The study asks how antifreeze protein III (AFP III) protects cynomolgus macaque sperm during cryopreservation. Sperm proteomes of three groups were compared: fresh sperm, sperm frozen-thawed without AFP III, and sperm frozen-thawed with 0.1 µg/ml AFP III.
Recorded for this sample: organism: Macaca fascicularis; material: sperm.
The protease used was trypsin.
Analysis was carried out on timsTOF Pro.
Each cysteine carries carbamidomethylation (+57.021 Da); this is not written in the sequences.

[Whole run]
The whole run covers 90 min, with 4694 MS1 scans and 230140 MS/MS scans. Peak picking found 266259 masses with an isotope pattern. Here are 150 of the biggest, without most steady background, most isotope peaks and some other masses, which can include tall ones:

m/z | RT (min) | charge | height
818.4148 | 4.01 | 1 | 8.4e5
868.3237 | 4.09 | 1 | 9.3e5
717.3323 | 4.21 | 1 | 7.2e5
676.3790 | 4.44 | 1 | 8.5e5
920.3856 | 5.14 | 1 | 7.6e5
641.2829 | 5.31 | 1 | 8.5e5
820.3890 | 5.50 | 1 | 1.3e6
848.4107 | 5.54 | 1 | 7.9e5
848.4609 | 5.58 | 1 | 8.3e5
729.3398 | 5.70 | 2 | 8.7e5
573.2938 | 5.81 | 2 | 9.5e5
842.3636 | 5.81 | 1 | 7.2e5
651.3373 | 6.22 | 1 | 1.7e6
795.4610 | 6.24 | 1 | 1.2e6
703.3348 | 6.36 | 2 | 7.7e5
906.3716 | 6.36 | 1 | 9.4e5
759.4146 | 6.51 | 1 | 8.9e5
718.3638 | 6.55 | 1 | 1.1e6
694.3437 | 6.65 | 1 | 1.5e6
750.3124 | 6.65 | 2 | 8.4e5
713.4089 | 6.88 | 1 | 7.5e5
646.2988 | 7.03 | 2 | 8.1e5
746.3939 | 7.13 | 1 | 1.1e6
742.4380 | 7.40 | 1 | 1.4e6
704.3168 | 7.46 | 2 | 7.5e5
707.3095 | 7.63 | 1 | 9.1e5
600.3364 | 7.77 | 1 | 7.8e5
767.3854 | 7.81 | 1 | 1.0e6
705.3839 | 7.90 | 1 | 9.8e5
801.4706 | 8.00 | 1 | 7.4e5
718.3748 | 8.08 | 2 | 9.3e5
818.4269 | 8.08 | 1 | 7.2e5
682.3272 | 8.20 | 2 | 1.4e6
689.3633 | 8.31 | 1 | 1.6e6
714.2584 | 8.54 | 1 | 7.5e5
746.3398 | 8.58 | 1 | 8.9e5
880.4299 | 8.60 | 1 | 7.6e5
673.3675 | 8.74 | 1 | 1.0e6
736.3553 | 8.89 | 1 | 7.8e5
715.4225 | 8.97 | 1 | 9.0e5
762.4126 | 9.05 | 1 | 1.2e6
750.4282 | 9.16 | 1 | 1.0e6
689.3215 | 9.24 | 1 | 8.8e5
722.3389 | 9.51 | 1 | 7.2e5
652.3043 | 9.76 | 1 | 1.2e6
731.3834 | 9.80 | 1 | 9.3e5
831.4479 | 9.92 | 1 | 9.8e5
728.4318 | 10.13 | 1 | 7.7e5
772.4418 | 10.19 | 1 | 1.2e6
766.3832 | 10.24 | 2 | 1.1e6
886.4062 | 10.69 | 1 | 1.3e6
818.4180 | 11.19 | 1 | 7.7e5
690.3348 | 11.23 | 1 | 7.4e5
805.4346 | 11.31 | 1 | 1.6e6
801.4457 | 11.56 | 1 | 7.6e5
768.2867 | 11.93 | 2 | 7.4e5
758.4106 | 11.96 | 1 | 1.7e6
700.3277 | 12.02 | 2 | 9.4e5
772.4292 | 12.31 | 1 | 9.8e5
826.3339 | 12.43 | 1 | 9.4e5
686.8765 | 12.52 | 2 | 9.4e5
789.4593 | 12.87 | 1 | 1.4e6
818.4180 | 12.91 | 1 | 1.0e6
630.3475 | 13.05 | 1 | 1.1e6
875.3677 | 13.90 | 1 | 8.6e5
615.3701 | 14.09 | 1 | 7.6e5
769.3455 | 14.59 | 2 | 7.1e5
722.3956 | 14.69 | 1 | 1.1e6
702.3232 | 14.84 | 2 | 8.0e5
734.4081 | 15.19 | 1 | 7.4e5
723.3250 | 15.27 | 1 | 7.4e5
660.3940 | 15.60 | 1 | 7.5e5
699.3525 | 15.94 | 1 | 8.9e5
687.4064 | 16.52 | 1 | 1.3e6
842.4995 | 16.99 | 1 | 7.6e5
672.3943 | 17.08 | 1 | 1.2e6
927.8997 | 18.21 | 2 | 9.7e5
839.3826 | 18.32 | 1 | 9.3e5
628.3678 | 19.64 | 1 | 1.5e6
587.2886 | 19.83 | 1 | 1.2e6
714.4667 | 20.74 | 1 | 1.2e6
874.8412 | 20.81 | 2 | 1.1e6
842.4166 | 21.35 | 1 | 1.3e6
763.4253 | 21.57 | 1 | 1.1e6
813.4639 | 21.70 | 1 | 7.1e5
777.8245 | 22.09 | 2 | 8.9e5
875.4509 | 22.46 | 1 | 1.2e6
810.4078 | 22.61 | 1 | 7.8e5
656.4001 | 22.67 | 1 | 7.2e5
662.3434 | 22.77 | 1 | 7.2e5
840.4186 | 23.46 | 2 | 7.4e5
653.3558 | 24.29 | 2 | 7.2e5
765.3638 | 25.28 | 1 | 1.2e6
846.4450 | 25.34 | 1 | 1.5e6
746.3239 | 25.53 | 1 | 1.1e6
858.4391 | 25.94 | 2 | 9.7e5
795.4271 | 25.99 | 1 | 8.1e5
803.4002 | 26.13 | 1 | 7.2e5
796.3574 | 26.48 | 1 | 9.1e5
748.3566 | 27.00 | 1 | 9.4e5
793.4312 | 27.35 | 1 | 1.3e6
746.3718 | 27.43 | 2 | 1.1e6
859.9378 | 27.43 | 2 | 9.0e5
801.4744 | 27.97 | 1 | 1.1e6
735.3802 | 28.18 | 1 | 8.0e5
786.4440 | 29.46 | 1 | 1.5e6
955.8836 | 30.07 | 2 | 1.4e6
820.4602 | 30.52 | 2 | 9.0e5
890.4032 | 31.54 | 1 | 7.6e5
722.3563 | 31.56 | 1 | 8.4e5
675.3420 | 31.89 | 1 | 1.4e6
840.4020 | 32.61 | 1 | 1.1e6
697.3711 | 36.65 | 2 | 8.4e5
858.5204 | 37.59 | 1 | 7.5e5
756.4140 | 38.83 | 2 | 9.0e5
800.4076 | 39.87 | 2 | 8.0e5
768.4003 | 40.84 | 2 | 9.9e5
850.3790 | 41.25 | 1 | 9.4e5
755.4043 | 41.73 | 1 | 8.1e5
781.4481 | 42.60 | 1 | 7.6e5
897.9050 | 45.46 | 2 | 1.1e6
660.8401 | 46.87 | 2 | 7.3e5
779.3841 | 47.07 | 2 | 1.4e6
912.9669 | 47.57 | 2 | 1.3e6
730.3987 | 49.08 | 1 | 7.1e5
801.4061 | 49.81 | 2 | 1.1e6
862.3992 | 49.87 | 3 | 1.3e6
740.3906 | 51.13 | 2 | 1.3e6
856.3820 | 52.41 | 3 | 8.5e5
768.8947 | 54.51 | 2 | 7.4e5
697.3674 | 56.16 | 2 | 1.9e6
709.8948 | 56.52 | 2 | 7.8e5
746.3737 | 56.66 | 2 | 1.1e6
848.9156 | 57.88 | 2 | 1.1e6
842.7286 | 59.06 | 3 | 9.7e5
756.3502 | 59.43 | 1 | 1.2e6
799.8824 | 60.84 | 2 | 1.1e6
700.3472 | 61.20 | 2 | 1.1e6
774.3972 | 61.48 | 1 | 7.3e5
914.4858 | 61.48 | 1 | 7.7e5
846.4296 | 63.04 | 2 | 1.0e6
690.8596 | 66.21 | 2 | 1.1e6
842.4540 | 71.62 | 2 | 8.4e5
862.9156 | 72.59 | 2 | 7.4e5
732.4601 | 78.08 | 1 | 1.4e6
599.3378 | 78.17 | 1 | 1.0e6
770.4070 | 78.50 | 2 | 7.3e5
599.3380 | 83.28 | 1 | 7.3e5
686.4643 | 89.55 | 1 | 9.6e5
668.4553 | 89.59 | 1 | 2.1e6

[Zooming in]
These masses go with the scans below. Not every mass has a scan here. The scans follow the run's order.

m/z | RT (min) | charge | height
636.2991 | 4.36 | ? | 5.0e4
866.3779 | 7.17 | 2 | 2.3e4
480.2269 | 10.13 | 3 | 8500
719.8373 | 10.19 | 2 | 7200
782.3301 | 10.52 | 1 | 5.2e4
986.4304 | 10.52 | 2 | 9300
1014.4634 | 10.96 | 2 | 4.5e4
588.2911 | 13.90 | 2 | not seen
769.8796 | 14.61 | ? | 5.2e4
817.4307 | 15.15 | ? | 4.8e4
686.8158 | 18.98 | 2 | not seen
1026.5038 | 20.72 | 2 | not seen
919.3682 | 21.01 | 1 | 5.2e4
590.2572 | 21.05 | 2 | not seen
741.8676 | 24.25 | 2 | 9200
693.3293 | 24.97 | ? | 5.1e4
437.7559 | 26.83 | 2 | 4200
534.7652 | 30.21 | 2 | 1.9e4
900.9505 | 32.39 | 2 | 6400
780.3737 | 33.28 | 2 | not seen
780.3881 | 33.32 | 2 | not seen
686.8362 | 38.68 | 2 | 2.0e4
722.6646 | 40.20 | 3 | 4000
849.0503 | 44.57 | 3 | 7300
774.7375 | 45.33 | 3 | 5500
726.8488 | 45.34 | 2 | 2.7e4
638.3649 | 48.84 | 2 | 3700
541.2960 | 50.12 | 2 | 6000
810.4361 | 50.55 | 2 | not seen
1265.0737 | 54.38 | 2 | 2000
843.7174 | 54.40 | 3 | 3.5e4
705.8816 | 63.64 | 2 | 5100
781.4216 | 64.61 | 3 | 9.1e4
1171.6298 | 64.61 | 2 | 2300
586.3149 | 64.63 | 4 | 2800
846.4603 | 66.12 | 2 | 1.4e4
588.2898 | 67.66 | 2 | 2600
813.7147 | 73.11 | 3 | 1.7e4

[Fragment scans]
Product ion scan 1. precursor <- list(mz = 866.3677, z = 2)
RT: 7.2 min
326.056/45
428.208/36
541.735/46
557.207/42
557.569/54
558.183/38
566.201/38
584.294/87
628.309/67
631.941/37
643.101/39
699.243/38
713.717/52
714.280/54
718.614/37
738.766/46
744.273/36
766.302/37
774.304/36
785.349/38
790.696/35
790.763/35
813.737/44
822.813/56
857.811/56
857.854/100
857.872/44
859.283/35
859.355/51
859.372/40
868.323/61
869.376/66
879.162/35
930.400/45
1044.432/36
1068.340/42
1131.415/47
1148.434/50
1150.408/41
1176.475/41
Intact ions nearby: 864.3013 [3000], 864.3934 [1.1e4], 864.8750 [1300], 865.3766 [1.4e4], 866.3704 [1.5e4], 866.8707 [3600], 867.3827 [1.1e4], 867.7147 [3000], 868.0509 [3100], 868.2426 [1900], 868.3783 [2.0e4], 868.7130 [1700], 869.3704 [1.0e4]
Explained peaks: 584.294 (y5), 859.355 (y7 +DC), 930.400 (y8 +A), 1044.432 (y9 +N), 774.304 (y14^2), 1148.434 (b11), 1131.415 (b11-NH3), 857.872 (precursor-NH3^2)
Assignment: IAAESSENADCPENPK (very likely)

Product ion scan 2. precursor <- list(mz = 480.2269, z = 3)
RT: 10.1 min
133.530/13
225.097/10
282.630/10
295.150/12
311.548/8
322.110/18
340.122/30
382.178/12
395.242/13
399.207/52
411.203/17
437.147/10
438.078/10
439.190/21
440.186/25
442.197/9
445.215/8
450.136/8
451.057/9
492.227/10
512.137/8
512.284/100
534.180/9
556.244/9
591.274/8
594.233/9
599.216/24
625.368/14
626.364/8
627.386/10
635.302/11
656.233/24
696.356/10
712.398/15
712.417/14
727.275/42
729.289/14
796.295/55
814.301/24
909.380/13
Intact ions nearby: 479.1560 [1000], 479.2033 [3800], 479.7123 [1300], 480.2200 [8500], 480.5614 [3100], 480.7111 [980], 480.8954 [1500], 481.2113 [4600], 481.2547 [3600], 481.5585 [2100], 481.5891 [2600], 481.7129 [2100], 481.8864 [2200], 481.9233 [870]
Explained peaks: 399.207 (y3 +SHR), 512.284 (y4 +L), 625.368 (y5 +L), 712.417 (y6 +S), 340.122 (b3 +DSH), 439.190 (b4 +V), 599.216 (b5 +C), 656.233 (b6 +G), 727.275 (b7 +A), 814.301 (b8 +S), 295.150 (y2-NH3), 382.178 (y3-NH3), 492.227 (y9-NH3^2), 322.110 (b3-H2O), 796.295 (b8-H2O), 909.380 (b9-H2O), 225.097 (internal SH)
Assignment: DSHVCGASLLSHR (near certain)

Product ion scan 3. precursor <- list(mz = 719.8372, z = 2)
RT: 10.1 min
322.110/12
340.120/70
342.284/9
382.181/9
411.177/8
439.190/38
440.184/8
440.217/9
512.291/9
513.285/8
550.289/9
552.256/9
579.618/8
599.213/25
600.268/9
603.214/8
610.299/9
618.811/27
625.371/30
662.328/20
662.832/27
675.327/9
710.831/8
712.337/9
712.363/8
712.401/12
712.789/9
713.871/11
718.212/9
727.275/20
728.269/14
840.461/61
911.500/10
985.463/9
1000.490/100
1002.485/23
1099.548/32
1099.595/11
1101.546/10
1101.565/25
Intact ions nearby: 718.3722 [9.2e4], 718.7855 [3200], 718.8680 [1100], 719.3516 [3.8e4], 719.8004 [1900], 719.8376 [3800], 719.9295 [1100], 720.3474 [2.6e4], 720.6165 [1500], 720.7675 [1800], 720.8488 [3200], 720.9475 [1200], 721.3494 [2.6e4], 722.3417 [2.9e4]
The same neutral mass as scan 2, at another charge and at about the same time. The peaks in common include scan 2's b3, b4, b5, b7, y4, y5 and y6.
Explained peaks: 512.291 (y4), 625.371 (y5 +L), 712.401 (y6 +S), 840.461 (y8 +GA), 1000.490 (y9 +C), 1099.548 (y10 +V), 550.289 (y10^2), 618.811 (y11^2 +H), 662.328 (y12^2 +S), 340.120 (b3 +DSH), 439.190 (b4 +V), 599.213 (b5 +C), 727.275 (b7 +GA), 382.181 (y3-NH3), 610.299 (y11-NH3^2), 322.110 (b3-H2O), 710.831 (precursor-H2O^2), 662.832 (y12^2 iso1)
Assignment: DSHVCGASLLSHR (near certain)

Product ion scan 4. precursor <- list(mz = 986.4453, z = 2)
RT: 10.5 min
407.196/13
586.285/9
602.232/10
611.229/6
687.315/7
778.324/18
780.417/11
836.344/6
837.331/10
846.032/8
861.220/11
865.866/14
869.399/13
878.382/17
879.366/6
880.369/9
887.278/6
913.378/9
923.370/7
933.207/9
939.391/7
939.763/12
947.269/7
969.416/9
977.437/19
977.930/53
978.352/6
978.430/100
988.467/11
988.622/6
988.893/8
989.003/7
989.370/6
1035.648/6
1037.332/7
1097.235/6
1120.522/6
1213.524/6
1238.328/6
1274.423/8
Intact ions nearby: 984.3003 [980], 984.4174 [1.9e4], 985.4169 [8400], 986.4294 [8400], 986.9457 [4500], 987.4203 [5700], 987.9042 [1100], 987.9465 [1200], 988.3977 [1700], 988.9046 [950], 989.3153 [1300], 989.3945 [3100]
Explained peaks: 407.196 (y3 +MEK), 1120.522 (y9), 586.285 (b5), 977.437 (precursor-H2O^2), 977.930 (precursor-NH3^2), 978.430 (precursor-NH3^2 iso1)
Assignment: QISQEEHSQLQEQMEK (toss-up)

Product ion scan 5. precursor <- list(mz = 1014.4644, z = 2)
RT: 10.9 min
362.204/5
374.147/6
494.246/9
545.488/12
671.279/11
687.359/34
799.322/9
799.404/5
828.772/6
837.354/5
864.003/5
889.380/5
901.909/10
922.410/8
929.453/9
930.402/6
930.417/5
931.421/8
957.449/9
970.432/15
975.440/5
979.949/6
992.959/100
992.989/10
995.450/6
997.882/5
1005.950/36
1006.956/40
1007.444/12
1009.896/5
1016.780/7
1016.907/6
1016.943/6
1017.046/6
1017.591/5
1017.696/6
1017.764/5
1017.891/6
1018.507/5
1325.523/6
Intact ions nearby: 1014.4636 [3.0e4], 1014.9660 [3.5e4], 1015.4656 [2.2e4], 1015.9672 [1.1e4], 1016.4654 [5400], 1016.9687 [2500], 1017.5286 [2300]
Explained peaks: 362.204 (y3 +SQK), 687.359 (y6 +PLD), 929.453 (y8 +NQ), 901.909 (y15^2), 930.417 (y16^2 +G), 671.279 (b7), 799.322 (b8 +Q), 970.432 (b9 +K[Carbamyl]), 1005.950 (precursor-NH3^2)
Assignment: APGPSTCQK[Carbamyl]ENQPLDSQK (toss-up)

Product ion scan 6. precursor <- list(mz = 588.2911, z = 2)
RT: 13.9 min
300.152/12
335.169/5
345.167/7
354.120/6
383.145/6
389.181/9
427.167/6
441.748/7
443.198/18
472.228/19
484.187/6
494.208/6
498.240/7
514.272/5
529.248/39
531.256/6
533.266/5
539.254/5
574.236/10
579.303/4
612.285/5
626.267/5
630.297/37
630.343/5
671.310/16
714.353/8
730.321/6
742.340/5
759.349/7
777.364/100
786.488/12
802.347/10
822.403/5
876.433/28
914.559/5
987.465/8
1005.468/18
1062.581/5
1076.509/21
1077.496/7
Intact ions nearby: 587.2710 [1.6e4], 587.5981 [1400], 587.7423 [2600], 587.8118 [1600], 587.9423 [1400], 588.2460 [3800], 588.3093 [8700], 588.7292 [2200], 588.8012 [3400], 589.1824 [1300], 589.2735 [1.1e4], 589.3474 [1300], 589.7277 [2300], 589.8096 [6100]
Explained peaks: 335.169 (y3 +MGK), 472.228 (y4 +H), 529.248 (y5 +G), 630.297 (y6 +T), 777.364 (y7 +F), 389.181 (y7^2), 876.433 (y8 +V), 1005.468 (y9 +E), 1076.509 (y10 +A), 300.152 (b3 +VAE), 612.285 (y6-H2O), 759.349 (y7-H2O), 987.465 (y9-H2O), 383.145 (internal GHMG), 427.167 (internal TGHM), 443.198 (internal FTGH)
Assignment: VAEVFTGHMGK (near certain)

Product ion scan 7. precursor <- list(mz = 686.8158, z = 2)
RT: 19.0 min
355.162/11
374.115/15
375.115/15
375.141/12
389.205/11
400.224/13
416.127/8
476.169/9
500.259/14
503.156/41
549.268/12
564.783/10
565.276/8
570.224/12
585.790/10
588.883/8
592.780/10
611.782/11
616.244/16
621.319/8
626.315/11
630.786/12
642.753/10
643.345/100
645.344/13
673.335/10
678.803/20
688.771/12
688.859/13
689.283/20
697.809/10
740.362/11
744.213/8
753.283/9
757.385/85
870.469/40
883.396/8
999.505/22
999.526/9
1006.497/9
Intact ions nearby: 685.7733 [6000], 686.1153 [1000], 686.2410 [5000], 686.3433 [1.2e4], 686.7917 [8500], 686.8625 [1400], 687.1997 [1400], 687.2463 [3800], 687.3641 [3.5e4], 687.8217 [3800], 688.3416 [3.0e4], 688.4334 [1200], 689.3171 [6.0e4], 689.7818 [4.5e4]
Explained peaks: 643.345 (y5), 757.385 (y6 +N), 870.469 (y7 +L), 999.505 (y8 +E), 500.259 (y8^2), 564.783 (y9^2 +E), 374.115 (b3 +DEE), 503.156 (b4 +E), 616.244 (b5 +L), 400.224 (y3-NH3), 626.315 (y5-NH3), 740.362 (y6-NH3)
Assignment: DEEELNPENKR (near certain)

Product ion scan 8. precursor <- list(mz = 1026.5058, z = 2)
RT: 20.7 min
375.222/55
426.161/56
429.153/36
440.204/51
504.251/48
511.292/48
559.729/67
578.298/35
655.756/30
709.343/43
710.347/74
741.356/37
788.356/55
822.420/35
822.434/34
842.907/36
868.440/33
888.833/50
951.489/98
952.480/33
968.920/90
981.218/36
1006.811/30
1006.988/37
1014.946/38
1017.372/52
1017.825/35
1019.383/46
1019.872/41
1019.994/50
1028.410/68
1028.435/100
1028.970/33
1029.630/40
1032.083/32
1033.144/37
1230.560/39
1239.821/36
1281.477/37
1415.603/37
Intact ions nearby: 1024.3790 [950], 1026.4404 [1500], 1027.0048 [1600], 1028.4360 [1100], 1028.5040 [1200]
Explained peaks: 375.222 (y3 +IDK), 578.298 (b5), 709.343 (b6 +M), 822.434 (b7 +I), 951.489 (b8 +E)
Assignment: LQQHAMIENQAGQVEIDK (very likely)

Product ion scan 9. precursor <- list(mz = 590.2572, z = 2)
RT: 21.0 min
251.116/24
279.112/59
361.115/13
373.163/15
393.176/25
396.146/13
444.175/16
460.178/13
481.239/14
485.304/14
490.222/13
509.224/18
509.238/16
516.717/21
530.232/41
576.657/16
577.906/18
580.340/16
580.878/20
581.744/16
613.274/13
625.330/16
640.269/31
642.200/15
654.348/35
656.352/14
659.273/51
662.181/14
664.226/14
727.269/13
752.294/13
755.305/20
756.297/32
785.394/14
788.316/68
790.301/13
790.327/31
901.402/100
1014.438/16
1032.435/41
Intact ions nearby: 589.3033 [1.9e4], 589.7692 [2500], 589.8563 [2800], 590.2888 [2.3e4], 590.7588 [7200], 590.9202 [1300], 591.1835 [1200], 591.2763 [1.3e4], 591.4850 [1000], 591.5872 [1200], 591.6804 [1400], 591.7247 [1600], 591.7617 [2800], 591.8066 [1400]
Explained peaks: 393.176 (y3 +MDK), 530.232 (y4 +H), 659.273 (y5 +E), 788.316 (y6 +E), 901.402 (y7 +L), 1032.435 (y8 +M), 516.717 (y8^2), 279.112 (b2 +FM), 251.116 (a2), 581.744 (precursor-NH3^2), 396.146 (internal EEH)
Assignment: FMLEEHMDK (near certain)

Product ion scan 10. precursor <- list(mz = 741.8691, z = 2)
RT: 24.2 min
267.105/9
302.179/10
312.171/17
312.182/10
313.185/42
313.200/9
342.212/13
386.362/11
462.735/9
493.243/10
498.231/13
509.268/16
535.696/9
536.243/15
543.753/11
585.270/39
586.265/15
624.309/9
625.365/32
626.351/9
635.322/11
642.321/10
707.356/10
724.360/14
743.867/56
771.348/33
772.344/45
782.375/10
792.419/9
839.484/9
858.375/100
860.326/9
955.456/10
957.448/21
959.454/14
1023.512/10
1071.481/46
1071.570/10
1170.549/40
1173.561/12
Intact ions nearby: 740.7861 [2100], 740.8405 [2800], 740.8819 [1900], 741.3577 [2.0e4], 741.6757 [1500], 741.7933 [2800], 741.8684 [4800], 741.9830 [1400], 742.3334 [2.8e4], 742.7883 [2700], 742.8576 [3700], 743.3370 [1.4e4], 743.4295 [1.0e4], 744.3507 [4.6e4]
Explained peaks: 312.182 (y2 +HR), 498.231 (y4 +AD), 585.270 (y5 +S), 771.348 (y6 +W), 858.375 (y7 +S), 957.448 (y8 +V), 1071.481 (y9 +N), 536.243 (y9^2), 1170.549 (y10 +V), 642.321 (y11^2 +I), 313.185 (b3 +AQI), 625.365 (b6 +VNV), 509.268 (b5-NH3)
Assignment: AQIVNVSWSADHR (near certain)

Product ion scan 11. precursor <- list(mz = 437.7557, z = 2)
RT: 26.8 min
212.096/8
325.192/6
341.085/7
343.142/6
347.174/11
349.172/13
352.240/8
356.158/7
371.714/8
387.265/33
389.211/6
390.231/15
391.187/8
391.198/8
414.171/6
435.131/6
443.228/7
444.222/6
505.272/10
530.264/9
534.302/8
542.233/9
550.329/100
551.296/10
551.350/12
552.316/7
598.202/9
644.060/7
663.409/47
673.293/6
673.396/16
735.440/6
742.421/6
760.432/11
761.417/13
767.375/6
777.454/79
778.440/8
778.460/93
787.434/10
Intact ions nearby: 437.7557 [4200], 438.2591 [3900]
Explained peaks: 387.265 (y3 +LVR), 550.329 (y4 +Y), 663.409 (y5 +I), 777.454 (y6 +N), 212.096 (b2 +PN), 760.432 (y6-NH3), 390.231 (internal IYL)
Assignment: PNIYLVR (near certain)

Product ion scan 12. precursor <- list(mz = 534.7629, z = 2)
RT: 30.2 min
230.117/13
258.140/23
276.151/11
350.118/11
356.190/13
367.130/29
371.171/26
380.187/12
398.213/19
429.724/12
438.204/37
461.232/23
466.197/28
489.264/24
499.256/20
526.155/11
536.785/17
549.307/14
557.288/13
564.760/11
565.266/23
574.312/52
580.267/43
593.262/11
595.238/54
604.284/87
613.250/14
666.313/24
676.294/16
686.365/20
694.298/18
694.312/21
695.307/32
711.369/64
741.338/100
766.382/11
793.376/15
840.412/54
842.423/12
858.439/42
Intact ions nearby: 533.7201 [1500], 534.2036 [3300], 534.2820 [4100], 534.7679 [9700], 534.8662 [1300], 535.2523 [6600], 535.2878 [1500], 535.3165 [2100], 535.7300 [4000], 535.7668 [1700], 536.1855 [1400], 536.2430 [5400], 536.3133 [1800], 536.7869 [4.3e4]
Explained peaks: 276.151 (y2 +EK), 489.264 (y4 +NV), 604.284 (y5 +D), 741.338 (y6 +H), 371.171 (y6^2), 840.412 (y7 +V), 580.267 (b5), 694.312 (b6 +N), 793.376 (b7 +V), 258.140 (y2-H2O), 676.294 (b6-H2O), 666.313 (a6), 367.130 (internal HDN), 466.197 (internal VHDN)
Assignment: DLVHDNVEK (near certain)

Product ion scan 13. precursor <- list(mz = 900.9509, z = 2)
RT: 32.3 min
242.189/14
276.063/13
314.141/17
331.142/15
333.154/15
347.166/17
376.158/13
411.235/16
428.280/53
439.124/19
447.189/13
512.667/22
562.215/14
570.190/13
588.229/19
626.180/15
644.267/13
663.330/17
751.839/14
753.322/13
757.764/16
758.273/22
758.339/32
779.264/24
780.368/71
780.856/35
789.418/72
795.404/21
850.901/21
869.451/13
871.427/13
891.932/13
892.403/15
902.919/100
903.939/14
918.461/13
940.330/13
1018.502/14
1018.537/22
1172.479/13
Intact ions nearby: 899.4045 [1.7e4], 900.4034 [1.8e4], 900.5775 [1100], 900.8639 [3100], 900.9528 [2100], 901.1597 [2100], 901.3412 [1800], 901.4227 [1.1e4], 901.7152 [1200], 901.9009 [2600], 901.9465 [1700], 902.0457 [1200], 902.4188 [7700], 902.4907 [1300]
Explained peaks: 347.166 (y3 +DGR), 789.418 (y7), 918.461 (y8 +E), 780.368 (y14^2), 242.189 (b2 +LK)
Assignment: LKPDNTDVEPFVVDGR (very likely)

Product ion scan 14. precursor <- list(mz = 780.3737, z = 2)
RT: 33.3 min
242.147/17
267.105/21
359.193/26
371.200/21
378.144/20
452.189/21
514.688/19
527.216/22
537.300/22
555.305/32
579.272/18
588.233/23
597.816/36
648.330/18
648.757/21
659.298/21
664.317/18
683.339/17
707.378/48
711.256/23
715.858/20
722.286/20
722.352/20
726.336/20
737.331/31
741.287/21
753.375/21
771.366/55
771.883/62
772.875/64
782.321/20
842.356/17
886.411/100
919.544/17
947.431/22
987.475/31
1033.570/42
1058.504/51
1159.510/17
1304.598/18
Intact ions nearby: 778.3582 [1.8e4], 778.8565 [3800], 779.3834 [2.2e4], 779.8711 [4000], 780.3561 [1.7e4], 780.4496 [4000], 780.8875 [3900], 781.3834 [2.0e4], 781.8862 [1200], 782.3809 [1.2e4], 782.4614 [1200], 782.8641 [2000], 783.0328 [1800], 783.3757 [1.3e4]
Explained peaks: 707.378 (y6), 1033.570 (y9 +NVL), 715.858 (y12^2 +HEM), 267.105 (b2 +EH), 722.286 (b6-H2O), 771.366 (precursor-H2O^2), 242.147 (internal GIA)
Assignment: EHEMNVLYGIAQR (very likely)

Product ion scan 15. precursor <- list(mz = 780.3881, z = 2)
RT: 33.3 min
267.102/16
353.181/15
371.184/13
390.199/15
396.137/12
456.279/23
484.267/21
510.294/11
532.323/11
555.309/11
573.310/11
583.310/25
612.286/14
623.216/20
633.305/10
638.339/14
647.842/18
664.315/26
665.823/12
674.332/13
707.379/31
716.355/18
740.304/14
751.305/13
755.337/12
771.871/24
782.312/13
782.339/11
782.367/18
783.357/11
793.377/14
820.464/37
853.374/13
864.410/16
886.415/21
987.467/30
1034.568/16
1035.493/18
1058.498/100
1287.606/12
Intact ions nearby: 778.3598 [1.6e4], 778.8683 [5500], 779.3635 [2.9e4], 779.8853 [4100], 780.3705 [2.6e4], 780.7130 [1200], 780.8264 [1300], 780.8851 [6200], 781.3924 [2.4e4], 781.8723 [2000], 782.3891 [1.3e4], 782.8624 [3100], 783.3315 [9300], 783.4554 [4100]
Explained peaks: 707.379 (y6), 820.464 (y7 +L), 740.304 (b6), 853.374 (b7 +L), 638.339 (y11-H2O^2), 623.216 (b5-H2O), 771.871 (precursor-NH3^2)
Assignment: EHEMNVLYGIAQR (toss-up)

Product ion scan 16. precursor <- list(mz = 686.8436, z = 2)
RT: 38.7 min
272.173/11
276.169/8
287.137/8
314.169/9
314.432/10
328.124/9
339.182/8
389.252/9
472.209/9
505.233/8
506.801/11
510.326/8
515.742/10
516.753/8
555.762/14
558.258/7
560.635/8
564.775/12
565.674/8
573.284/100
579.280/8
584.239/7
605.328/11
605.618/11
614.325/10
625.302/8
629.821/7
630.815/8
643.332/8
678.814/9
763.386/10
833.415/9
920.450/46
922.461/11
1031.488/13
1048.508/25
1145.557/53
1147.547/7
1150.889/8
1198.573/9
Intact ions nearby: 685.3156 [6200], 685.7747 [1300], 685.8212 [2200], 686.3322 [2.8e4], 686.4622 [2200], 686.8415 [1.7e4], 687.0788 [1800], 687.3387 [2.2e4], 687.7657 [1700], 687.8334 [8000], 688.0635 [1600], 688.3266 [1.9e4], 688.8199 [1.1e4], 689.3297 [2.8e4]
Explained peaks: 276.169 (y2 +TR), 389.252 (y3 +L), 833.415 (y7), 920.450 (y8 +S), 1048.508 (y9 +Q), 1145.557 (y10 +P), 573.284 (y10^2), 629.821 (y11^2 +L), 1198.573 (b11), 1031.488 (y9-NH3), 564.775 (y10-NH3^2), 579.280 (b6-H2O)
Assignment: NLPQSGYSHLTR (near certain)

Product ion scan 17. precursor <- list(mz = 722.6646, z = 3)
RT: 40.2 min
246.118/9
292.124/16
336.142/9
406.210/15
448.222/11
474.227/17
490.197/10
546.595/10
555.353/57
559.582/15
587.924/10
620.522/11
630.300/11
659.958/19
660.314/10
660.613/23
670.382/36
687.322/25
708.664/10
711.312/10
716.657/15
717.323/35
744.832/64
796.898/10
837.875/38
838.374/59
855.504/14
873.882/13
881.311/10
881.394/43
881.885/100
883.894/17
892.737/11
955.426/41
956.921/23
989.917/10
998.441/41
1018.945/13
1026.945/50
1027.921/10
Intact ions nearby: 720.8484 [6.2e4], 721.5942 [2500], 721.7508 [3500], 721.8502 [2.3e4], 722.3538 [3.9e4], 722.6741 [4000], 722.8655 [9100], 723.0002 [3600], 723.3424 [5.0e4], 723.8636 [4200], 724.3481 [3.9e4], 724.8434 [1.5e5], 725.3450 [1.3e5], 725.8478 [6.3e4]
Explained peaks: 555.353 (y5), 670.382 (y6 +D), 855.504 (y8 +GK), 630.300 (y11^2 +CDE), 687.322 (y12^2 +N), 744.832 (y13^2 +D), 837.875 (y14^2 +W), 881.394 (y15^2 +S), 998.441 (y17^2 +SF), 1026.945 (y18^2 +G), 989.917 (y17-NH3^2), 474.227 (b5-H2O), 660.314 (b6-H2O), 716.657 (precursor-H2O^3), 838.374 (y14^2 iso1)
Assignment: LGSFSWDNCDEGKDPAVIR (near certain)

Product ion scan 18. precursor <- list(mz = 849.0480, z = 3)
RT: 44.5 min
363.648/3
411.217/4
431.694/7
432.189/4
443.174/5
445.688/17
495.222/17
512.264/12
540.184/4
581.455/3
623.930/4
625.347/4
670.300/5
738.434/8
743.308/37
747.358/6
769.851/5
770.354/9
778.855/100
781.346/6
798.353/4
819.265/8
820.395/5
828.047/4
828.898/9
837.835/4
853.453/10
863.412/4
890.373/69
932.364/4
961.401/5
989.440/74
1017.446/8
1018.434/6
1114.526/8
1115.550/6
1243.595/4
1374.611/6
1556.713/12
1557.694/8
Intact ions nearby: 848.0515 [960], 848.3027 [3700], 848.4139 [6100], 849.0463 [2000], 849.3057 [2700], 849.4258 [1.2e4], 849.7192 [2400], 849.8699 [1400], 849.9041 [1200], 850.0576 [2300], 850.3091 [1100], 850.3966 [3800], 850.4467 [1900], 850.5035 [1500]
Explained peaks: 411.217 (y3 +TYK), 512.264 (y4 +T), 625.347 (y5 +L), 738.434 (y6 +L), 853.453 (y7 +D), 1114.526 (y9 +NM[Oxidation]), 1243.595 (y10 +E), 1556.713 (y13 +PSE), 778.855 (y13^2), 743.308 (b6), 890.373 (b7 +F), 445.688 (b7^2), 989.440 (b8 +V), 495.222 (b8^2), 1017.446 (b17^2), 769.851 (y13-H2O^2), 770.354 (y13-NH3^2), 363.648 (b6-NH3^2), 837.835 (b14-H2O^2), 443.174 (internal PSEE)
Assignment: AHQYDQFVPSEENM[Oxidation]DLLTTYK (near certain)

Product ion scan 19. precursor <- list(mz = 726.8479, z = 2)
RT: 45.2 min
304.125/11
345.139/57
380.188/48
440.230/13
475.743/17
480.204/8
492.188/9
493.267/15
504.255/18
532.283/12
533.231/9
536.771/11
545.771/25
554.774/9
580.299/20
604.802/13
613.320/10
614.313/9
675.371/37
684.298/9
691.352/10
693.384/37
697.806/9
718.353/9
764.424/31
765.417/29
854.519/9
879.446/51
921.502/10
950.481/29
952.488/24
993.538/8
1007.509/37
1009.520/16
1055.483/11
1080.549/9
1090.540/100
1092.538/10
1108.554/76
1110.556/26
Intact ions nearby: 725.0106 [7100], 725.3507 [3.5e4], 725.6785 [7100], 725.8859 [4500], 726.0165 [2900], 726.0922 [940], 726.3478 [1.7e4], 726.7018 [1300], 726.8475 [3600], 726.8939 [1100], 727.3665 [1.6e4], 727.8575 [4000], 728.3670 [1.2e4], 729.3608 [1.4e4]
Explained peaks: 345.139 (y2 +YY), 380.188 (b3 +IHE), 493.267 (b4 +I), 580.299 (b5 +S), 693.384 (b6 +L), 764.424 (b7 +A), 879.446 (b8 +D), 440.230 (b8^2), 950.481 (b9 +A), 475.743 (b9^2), 1007.509 (b10 +G), 504.255 (b10^2), 1108.554 (b11 +T), 554.774 (b11^2), 1055.483 (y10-H2O), 675.371 (b6-H2O), 1090.540 (b11-H2O), 545.771 (b11-H2O^2), 1080.549 (a11)
Assignment: IHEISLADAGTYY (near certain)

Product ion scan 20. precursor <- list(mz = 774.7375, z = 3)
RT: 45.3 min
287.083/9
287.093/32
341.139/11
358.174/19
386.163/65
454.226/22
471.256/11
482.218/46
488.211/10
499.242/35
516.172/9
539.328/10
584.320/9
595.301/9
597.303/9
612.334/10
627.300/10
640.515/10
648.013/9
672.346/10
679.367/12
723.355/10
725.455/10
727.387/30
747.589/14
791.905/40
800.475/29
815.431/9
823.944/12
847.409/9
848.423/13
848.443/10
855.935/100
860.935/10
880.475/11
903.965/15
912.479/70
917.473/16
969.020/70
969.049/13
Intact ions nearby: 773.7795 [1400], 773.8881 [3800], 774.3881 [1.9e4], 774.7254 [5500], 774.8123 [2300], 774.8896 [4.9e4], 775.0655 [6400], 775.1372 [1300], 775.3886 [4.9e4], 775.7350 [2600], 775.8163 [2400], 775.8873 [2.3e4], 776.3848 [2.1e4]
Explained peaks: 800.475 (y8), 727.387 (y13^2), 791.905 (y14^2 +E), 855.935 (y15^2 +Q), 912.479 (y16^2 +L), 969.020 (y17^2 +L), 679.367 (y18^3 +V), 287.093 (b3 +DGN), 386.163 (b4 +V), 499.242 (b5 +L), 612.334 (b6 +L), 847.409 (y15-NH3^2), 880.475 (y16-CH4SO^2), 903.965 (y16-NH3^2), 482.218 (b5-NH3), 595.301 (b6-NH3), 723.355 (b7-NH3)
Assignment: DGNVLLQEM[Oxidation]QIQHPTASLIAK (very likely)

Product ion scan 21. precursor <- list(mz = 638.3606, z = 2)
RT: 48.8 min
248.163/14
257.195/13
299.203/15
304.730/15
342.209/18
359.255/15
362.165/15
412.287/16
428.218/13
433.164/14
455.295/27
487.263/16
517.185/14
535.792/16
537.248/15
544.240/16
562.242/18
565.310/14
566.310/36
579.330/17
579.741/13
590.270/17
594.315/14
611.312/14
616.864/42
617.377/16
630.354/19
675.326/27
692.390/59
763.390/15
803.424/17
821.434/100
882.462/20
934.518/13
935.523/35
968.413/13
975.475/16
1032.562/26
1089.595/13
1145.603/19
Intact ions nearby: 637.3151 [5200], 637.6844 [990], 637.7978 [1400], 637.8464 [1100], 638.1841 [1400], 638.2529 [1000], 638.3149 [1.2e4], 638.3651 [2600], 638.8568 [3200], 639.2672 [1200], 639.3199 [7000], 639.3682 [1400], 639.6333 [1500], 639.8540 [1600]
Explained peaks: 692.390 (y6), 821.434 (y7 +E), 934.518 (y8 +I), 342.209 (b3 +IGK[Carbamyl]), 455.295 (b4 +I), 565.310 (b10^2), 803.424 (y7-H2O), 1145.603 (y10-NH3)
Assignment: IGK[Carbamyl]IEGFEVLK (toss-up)

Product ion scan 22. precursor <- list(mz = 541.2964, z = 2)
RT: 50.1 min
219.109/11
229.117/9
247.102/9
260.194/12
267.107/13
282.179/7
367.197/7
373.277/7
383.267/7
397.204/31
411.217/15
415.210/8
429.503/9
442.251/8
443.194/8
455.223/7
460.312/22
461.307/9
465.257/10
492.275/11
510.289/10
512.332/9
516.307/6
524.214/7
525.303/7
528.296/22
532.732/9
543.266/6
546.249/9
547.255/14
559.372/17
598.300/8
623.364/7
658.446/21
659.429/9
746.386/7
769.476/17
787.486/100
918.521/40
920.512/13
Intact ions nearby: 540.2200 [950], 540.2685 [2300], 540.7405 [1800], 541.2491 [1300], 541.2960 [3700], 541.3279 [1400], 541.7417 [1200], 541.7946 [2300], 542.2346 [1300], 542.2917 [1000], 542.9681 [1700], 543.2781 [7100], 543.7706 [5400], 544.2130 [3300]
Explained peaks: 260.194 (y2 +LK), 373.277 (y3 +L), 460.312 (y4 +S), 559.372 (y5 +V), 658.446 (y6 +V), 787.486 (y7 +E), 918.521 (y8 +M), 769.476 (y7-H2O), 229.117 (internal EV)
Assignment: YMEVVSLLK (near certain)

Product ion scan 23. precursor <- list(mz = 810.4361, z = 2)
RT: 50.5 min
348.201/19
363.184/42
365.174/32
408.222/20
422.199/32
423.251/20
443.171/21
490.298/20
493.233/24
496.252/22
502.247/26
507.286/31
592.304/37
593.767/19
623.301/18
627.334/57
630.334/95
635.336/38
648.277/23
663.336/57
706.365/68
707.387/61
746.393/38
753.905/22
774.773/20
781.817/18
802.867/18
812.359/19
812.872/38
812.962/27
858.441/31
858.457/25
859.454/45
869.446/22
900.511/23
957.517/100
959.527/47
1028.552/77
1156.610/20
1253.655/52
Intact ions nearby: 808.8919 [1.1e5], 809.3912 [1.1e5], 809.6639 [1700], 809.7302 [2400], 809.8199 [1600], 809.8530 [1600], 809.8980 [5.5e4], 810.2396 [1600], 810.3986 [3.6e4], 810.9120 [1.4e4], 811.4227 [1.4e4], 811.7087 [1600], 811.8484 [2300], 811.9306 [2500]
Explained peaks: 363.184 (y3 +SEK), 630.334 (y6 +PAV), 858.457 (y8 +DL), 957.517 (y9 +V), 1028.552 (y10 +A), 1156.610 (y12 +GA), 1253.655 (y13 +P), 627.334 (y13^2), 592.304 (b7), 663.336 (b8 +A)
Assignment: GVN[Ammonia-loss]LPGAAVDLPAVSEK (long shot)

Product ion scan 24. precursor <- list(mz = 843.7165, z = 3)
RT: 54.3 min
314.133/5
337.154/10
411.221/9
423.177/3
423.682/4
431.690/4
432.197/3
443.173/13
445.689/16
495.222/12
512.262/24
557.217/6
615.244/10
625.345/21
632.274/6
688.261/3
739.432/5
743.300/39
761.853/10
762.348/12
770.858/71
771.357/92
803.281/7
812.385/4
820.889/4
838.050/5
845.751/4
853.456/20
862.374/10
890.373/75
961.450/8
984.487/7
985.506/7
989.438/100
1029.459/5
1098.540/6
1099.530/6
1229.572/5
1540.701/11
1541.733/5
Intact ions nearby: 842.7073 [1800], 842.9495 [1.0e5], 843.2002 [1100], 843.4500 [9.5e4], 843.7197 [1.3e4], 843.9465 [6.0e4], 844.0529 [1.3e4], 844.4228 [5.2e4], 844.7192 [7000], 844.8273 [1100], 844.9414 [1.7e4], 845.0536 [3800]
Against scan 18, the neutral mass is about 15.99 Da lighter. Recurring here: scan 18's b7, b7^2, b8, b8^2, y3, y4, y5 and y7. Moved by the same mass, divided by the ion's charge: scan 18's y9 to 1098.540, y13 to 1540.701, y13^2 to 770.858.
Explained peaks: 411.221 (y3 +TYK), 512.262 (y4 +T), 625.345 (y5 +L), 853.456 (y7 +DL), 984.487 (y8 +M), 1098.540 (y9 +N), 1540.701 (y13), 770.858 (y13^2), 1229.572 (y20^2), 337.154 (b3 +AHQ), 615.244 (b5 +YD), 743.300 (b6 +Q), 890.373 (b7 +F), 445.689 (b7^2), 989.438 (b8 +V), 495.222 (b8^2), 761.853 (y13-H2O^2), 762.348 (y13-NH3^2), 862.374 (a7), 838.050 (precursor-NH3^3), 314.133 (internal PSE), 443.173 (internal PSEE), 557.217 (internal PSEEN), 771.357 (y13^2 iso1)
Assignment: AHQYDQFVPSEENMDLLTTYK (near certain)

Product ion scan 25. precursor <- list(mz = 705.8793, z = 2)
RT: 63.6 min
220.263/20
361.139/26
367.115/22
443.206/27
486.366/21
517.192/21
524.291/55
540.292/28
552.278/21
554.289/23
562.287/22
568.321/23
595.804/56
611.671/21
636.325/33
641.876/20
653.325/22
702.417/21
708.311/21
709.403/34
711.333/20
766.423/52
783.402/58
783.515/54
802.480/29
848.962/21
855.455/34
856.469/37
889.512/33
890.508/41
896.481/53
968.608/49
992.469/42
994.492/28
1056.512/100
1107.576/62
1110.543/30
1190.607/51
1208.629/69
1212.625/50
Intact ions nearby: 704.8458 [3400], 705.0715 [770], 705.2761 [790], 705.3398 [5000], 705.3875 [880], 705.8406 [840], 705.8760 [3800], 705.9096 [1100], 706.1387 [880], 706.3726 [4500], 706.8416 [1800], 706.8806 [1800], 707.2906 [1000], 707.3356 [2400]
Explained peaks: 855.455 (y8), 1212.625 (y11 +EDL), 443.206 (b4), 994.492 (b9), 1107.576 (b10 +L), 554.289 (b10^2), 1208.629 (b11 +T), 1190.607 (b11-H2O), 595.804 (b11-H2O^2)
Assignment: VVEDLPHGFLTLA (very likely)

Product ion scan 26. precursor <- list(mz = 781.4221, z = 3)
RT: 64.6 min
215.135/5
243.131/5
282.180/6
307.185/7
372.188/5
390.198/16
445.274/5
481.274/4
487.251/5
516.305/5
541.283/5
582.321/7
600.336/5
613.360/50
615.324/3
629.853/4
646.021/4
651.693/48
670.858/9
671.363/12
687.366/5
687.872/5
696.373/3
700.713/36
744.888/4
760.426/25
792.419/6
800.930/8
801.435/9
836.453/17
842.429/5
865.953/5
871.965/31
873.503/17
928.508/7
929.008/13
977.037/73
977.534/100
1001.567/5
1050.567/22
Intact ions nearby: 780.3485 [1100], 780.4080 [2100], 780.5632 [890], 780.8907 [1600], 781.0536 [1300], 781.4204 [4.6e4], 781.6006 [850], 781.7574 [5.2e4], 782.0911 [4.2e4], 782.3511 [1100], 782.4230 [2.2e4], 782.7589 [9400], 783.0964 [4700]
Explained peaks: 445.274 (y4), 516.305 (y5 +A), 613.360 (y6 +P), 307.185 (y6^2), 760.426 (y7 +F), 873.503 (y8 +L), 1001.567 (y9 +Q), 629.853 (y11^2 +KE), 687.366 (y12^2 +D), 800.930 (y14^2 +QV), 836.453 (y15^2 +A), 871.965 (y16^2 +A), 928.508 (y17^2 +I), 977.037 (y18^2 +P), 651.693 (y18^3), 1050.567 (y19^2 +F), 700.713 (y19^3), 243.131 (b2 +EL), 390.198 (b3 +F), 487.251 (b4 +P), 600.336 (b5 +I), 671.363 (b6 +A), 792.419 (y14-NH3^2), 372.188 (b3-H2O), 582.321 (b5-H2O), 215.135 (a2), 282.180 (internal PIA), 481.274 (internal PIAAQ), 687.872 (y12^2 iso1), 801.435 (y14^2 iso1), 929.008 (y17^2 iso1), 977.534 (y18^2 iso1)
Assignment: ELFPIAAQVDKEQLFPAAQVK (near certain)

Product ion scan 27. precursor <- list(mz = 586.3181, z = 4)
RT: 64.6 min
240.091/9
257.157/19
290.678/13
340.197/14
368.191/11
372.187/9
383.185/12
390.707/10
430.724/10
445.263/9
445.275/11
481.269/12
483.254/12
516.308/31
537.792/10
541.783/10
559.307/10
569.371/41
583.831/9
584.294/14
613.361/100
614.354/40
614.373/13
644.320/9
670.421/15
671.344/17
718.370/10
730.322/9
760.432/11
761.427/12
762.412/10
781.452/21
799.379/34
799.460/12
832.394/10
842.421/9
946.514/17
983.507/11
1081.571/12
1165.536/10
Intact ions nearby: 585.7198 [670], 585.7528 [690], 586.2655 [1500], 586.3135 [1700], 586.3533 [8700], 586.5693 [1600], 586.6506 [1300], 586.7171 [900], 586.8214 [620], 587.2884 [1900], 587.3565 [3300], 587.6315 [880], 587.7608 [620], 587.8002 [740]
Same neutral mass as scan 26, at another charge and at about the same time. Shared peaks include that scan's y4, y5, y6 and y7.
Explained peaks: 445.275 (y4), 516.308 (y5 +A), 613.361 (y6 +P), 760.432 (y7 +F), 671.344 (b12^2), 372.187 (b3-H2O), 368.191 (internal PAAQ), 481.269 (internal PIAAQ)
Assignment: ELFPIAAQVDKEQLFPAAQVK (very likely)

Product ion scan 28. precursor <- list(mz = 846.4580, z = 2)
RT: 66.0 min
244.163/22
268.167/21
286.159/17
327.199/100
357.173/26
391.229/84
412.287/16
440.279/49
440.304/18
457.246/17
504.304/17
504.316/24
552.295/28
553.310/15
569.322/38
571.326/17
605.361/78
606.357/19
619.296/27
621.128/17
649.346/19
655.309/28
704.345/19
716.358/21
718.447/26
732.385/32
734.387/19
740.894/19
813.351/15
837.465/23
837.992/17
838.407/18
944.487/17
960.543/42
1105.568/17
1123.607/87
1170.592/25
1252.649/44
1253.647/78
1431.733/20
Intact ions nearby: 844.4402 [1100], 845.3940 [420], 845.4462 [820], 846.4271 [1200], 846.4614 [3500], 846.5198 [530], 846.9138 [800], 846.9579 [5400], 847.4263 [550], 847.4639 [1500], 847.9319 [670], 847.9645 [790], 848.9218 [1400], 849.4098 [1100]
Explained peaks: 244.163 (y2 +PK), 391.229 (y3 +F), 504.316 (y4 +I), 605.361 (y5 +T), 718.447 (y6 +L), 960.543 (y8 +NQ), 1123.607 (y9 +Y), 1252.649 (y10 +E), 327.199 (b3 +VLN), 440.279 (b4 +L), 569.322 (b5 +E), 732.385 (b6 +Y), 552.295 (b5-NH3), 1170.592 (b10-H2O), 1431.733 (b12-NH3), 412.287 (a4), 837.465 (precursor-H2O^2), 357.173 (internal NLE)
Assignment: VLNLEYNQLTIFPK (near certain)

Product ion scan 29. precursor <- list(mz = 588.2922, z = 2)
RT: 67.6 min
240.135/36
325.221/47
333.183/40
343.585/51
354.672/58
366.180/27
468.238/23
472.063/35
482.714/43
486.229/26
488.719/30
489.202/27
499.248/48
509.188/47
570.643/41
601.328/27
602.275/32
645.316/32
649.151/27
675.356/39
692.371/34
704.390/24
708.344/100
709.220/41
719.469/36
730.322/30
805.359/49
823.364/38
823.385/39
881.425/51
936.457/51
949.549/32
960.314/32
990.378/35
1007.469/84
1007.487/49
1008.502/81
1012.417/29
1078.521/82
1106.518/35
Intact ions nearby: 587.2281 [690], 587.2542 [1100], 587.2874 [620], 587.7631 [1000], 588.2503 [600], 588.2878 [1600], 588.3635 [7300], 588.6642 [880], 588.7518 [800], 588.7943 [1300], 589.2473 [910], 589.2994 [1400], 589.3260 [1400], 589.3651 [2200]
Explained peaks: 333.183 (y3 +TGR), 708.344 (y6 +MML), 354.672 (y6^2), 823.385 (y7 +D), 936.457 (y8 +L), 1007.487 (y9 +A), 1078.521 (y10 +A), 240.135 (b3 +PAA), 468.238 (b5 +LD), 730.322 (b7 +MM), 805.359 (y7-H2O)
Assignment: PAALDMMLTGR (near certain)

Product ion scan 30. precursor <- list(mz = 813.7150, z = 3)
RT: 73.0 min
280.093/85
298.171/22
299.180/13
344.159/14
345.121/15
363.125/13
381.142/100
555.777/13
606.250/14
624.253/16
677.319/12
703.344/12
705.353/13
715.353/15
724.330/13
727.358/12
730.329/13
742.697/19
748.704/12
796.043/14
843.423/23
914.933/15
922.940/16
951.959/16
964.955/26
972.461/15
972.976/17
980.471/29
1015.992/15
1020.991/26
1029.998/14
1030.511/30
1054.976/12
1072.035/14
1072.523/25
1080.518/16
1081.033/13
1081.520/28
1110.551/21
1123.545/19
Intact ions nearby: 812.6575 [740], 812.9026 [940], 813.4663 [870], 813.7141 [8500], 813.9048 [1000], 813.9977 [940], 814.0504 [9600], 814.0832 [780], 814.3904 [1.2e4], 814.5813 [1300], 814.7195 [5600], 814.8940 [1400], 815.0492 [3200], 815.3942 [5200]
Explained peaks: 280.093 (y2 +TC), 381.142 (y3 +T), 624.253 (y6 +SGV), 951.959 (b18^2), 980.471 (b19^2 +G), 1029.998 (b20^2 +V), 1080.518 (b21^2 +T), 363.125 (y3-H2O), 606.250 (y6-H2O), 730.329 (y14-H2O^2), 298.171 (b3-H2O), 1020.991 (b20-H2O^2), 1072.035 (b21-NH3^2)
Assignment: LTTPTYGDLNHLVSATMSGVTTC (toss-up)

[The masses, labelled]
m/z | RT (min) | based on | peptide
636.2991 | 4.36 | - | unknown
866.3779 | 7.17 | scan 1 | IAAESSENADCPENPK
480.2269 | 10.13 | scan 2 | DSHVCGASLLSHR
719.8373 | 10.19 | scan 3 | DSHVCGASLLSHR
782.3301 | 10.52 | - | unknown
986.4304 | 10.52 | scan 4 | QISQEEHSQLQEQMEK (uncertain)
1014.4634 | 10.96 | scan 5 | APGPSTCQK[Carbamyl]ENQPLDSQK (only a guess)
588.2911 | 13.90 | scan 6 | VAEVFTGHMGK
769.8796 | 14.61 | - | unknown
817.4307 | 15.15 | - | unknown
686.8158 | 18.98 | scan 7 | DEEELNPENKR
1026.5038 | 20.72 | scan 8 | LQQHAMIENQAGQVEIDK
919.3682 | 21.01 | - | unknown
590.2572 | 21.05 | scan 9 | FMLEEHMDK
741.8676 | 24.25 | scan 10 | AQIVNVSWSADHR
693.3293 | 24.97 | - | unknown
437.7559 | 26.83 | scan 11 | PNIYLVR
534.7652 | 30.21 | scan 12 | DLVHDNVEK
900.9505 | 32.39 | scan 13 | LKPDNTDVEPFVVDGR
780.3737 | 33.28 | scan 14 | EHEMNVLYGIAQR
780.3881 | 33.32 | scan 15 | EHEMNVLYGIAQR (uncertain)
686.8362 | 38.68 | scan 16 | NLPQSGYSHLTR
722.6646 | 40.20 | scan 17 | LGSFSWDNCDEGKDPAVIR
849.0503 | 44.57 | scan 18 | AHQYDQFVPSEENM[Oxidation]DLLTTYK
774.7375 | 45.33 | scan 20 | DGNVLLQEM[Oxidation]QIQHPTASLIAK
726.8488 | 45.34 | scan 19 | IHEISLADAGTYY
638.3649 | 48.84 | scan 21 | IGK[Carbamyl]IEGFEVLK (only a guess)
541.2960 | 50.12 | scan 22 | YMEVVSLLK
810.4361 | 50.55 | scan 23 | GVN[Ammonia-loss]LPGAAVDLPAVSEK (only a guess)
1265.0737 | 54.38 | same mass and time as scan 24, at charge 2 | AHQYDQFVPSEENMDLLTTYK
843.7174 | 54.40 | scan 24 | AHQYDQFVPSEENMDLLTTYK
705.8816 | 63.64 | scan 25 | VVEDLPHGFLTLA
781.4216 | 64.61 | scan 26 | ELFPIAAQVDKEQLFPAAQVK
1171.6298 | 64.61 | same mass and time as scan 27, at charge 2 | ELFPIAAQVDKEQLFPAAQVK
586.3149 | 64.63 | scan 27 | ELFPIAAQVDKEQLFPAAQVK
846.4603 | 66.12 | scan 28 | VLNLEYNQLTIFPK
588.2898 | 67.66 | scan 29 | PAALDMMLTGR
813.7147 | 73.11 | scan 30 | LTTPTYGDLNHLVSATMSGVTTC (uncertain)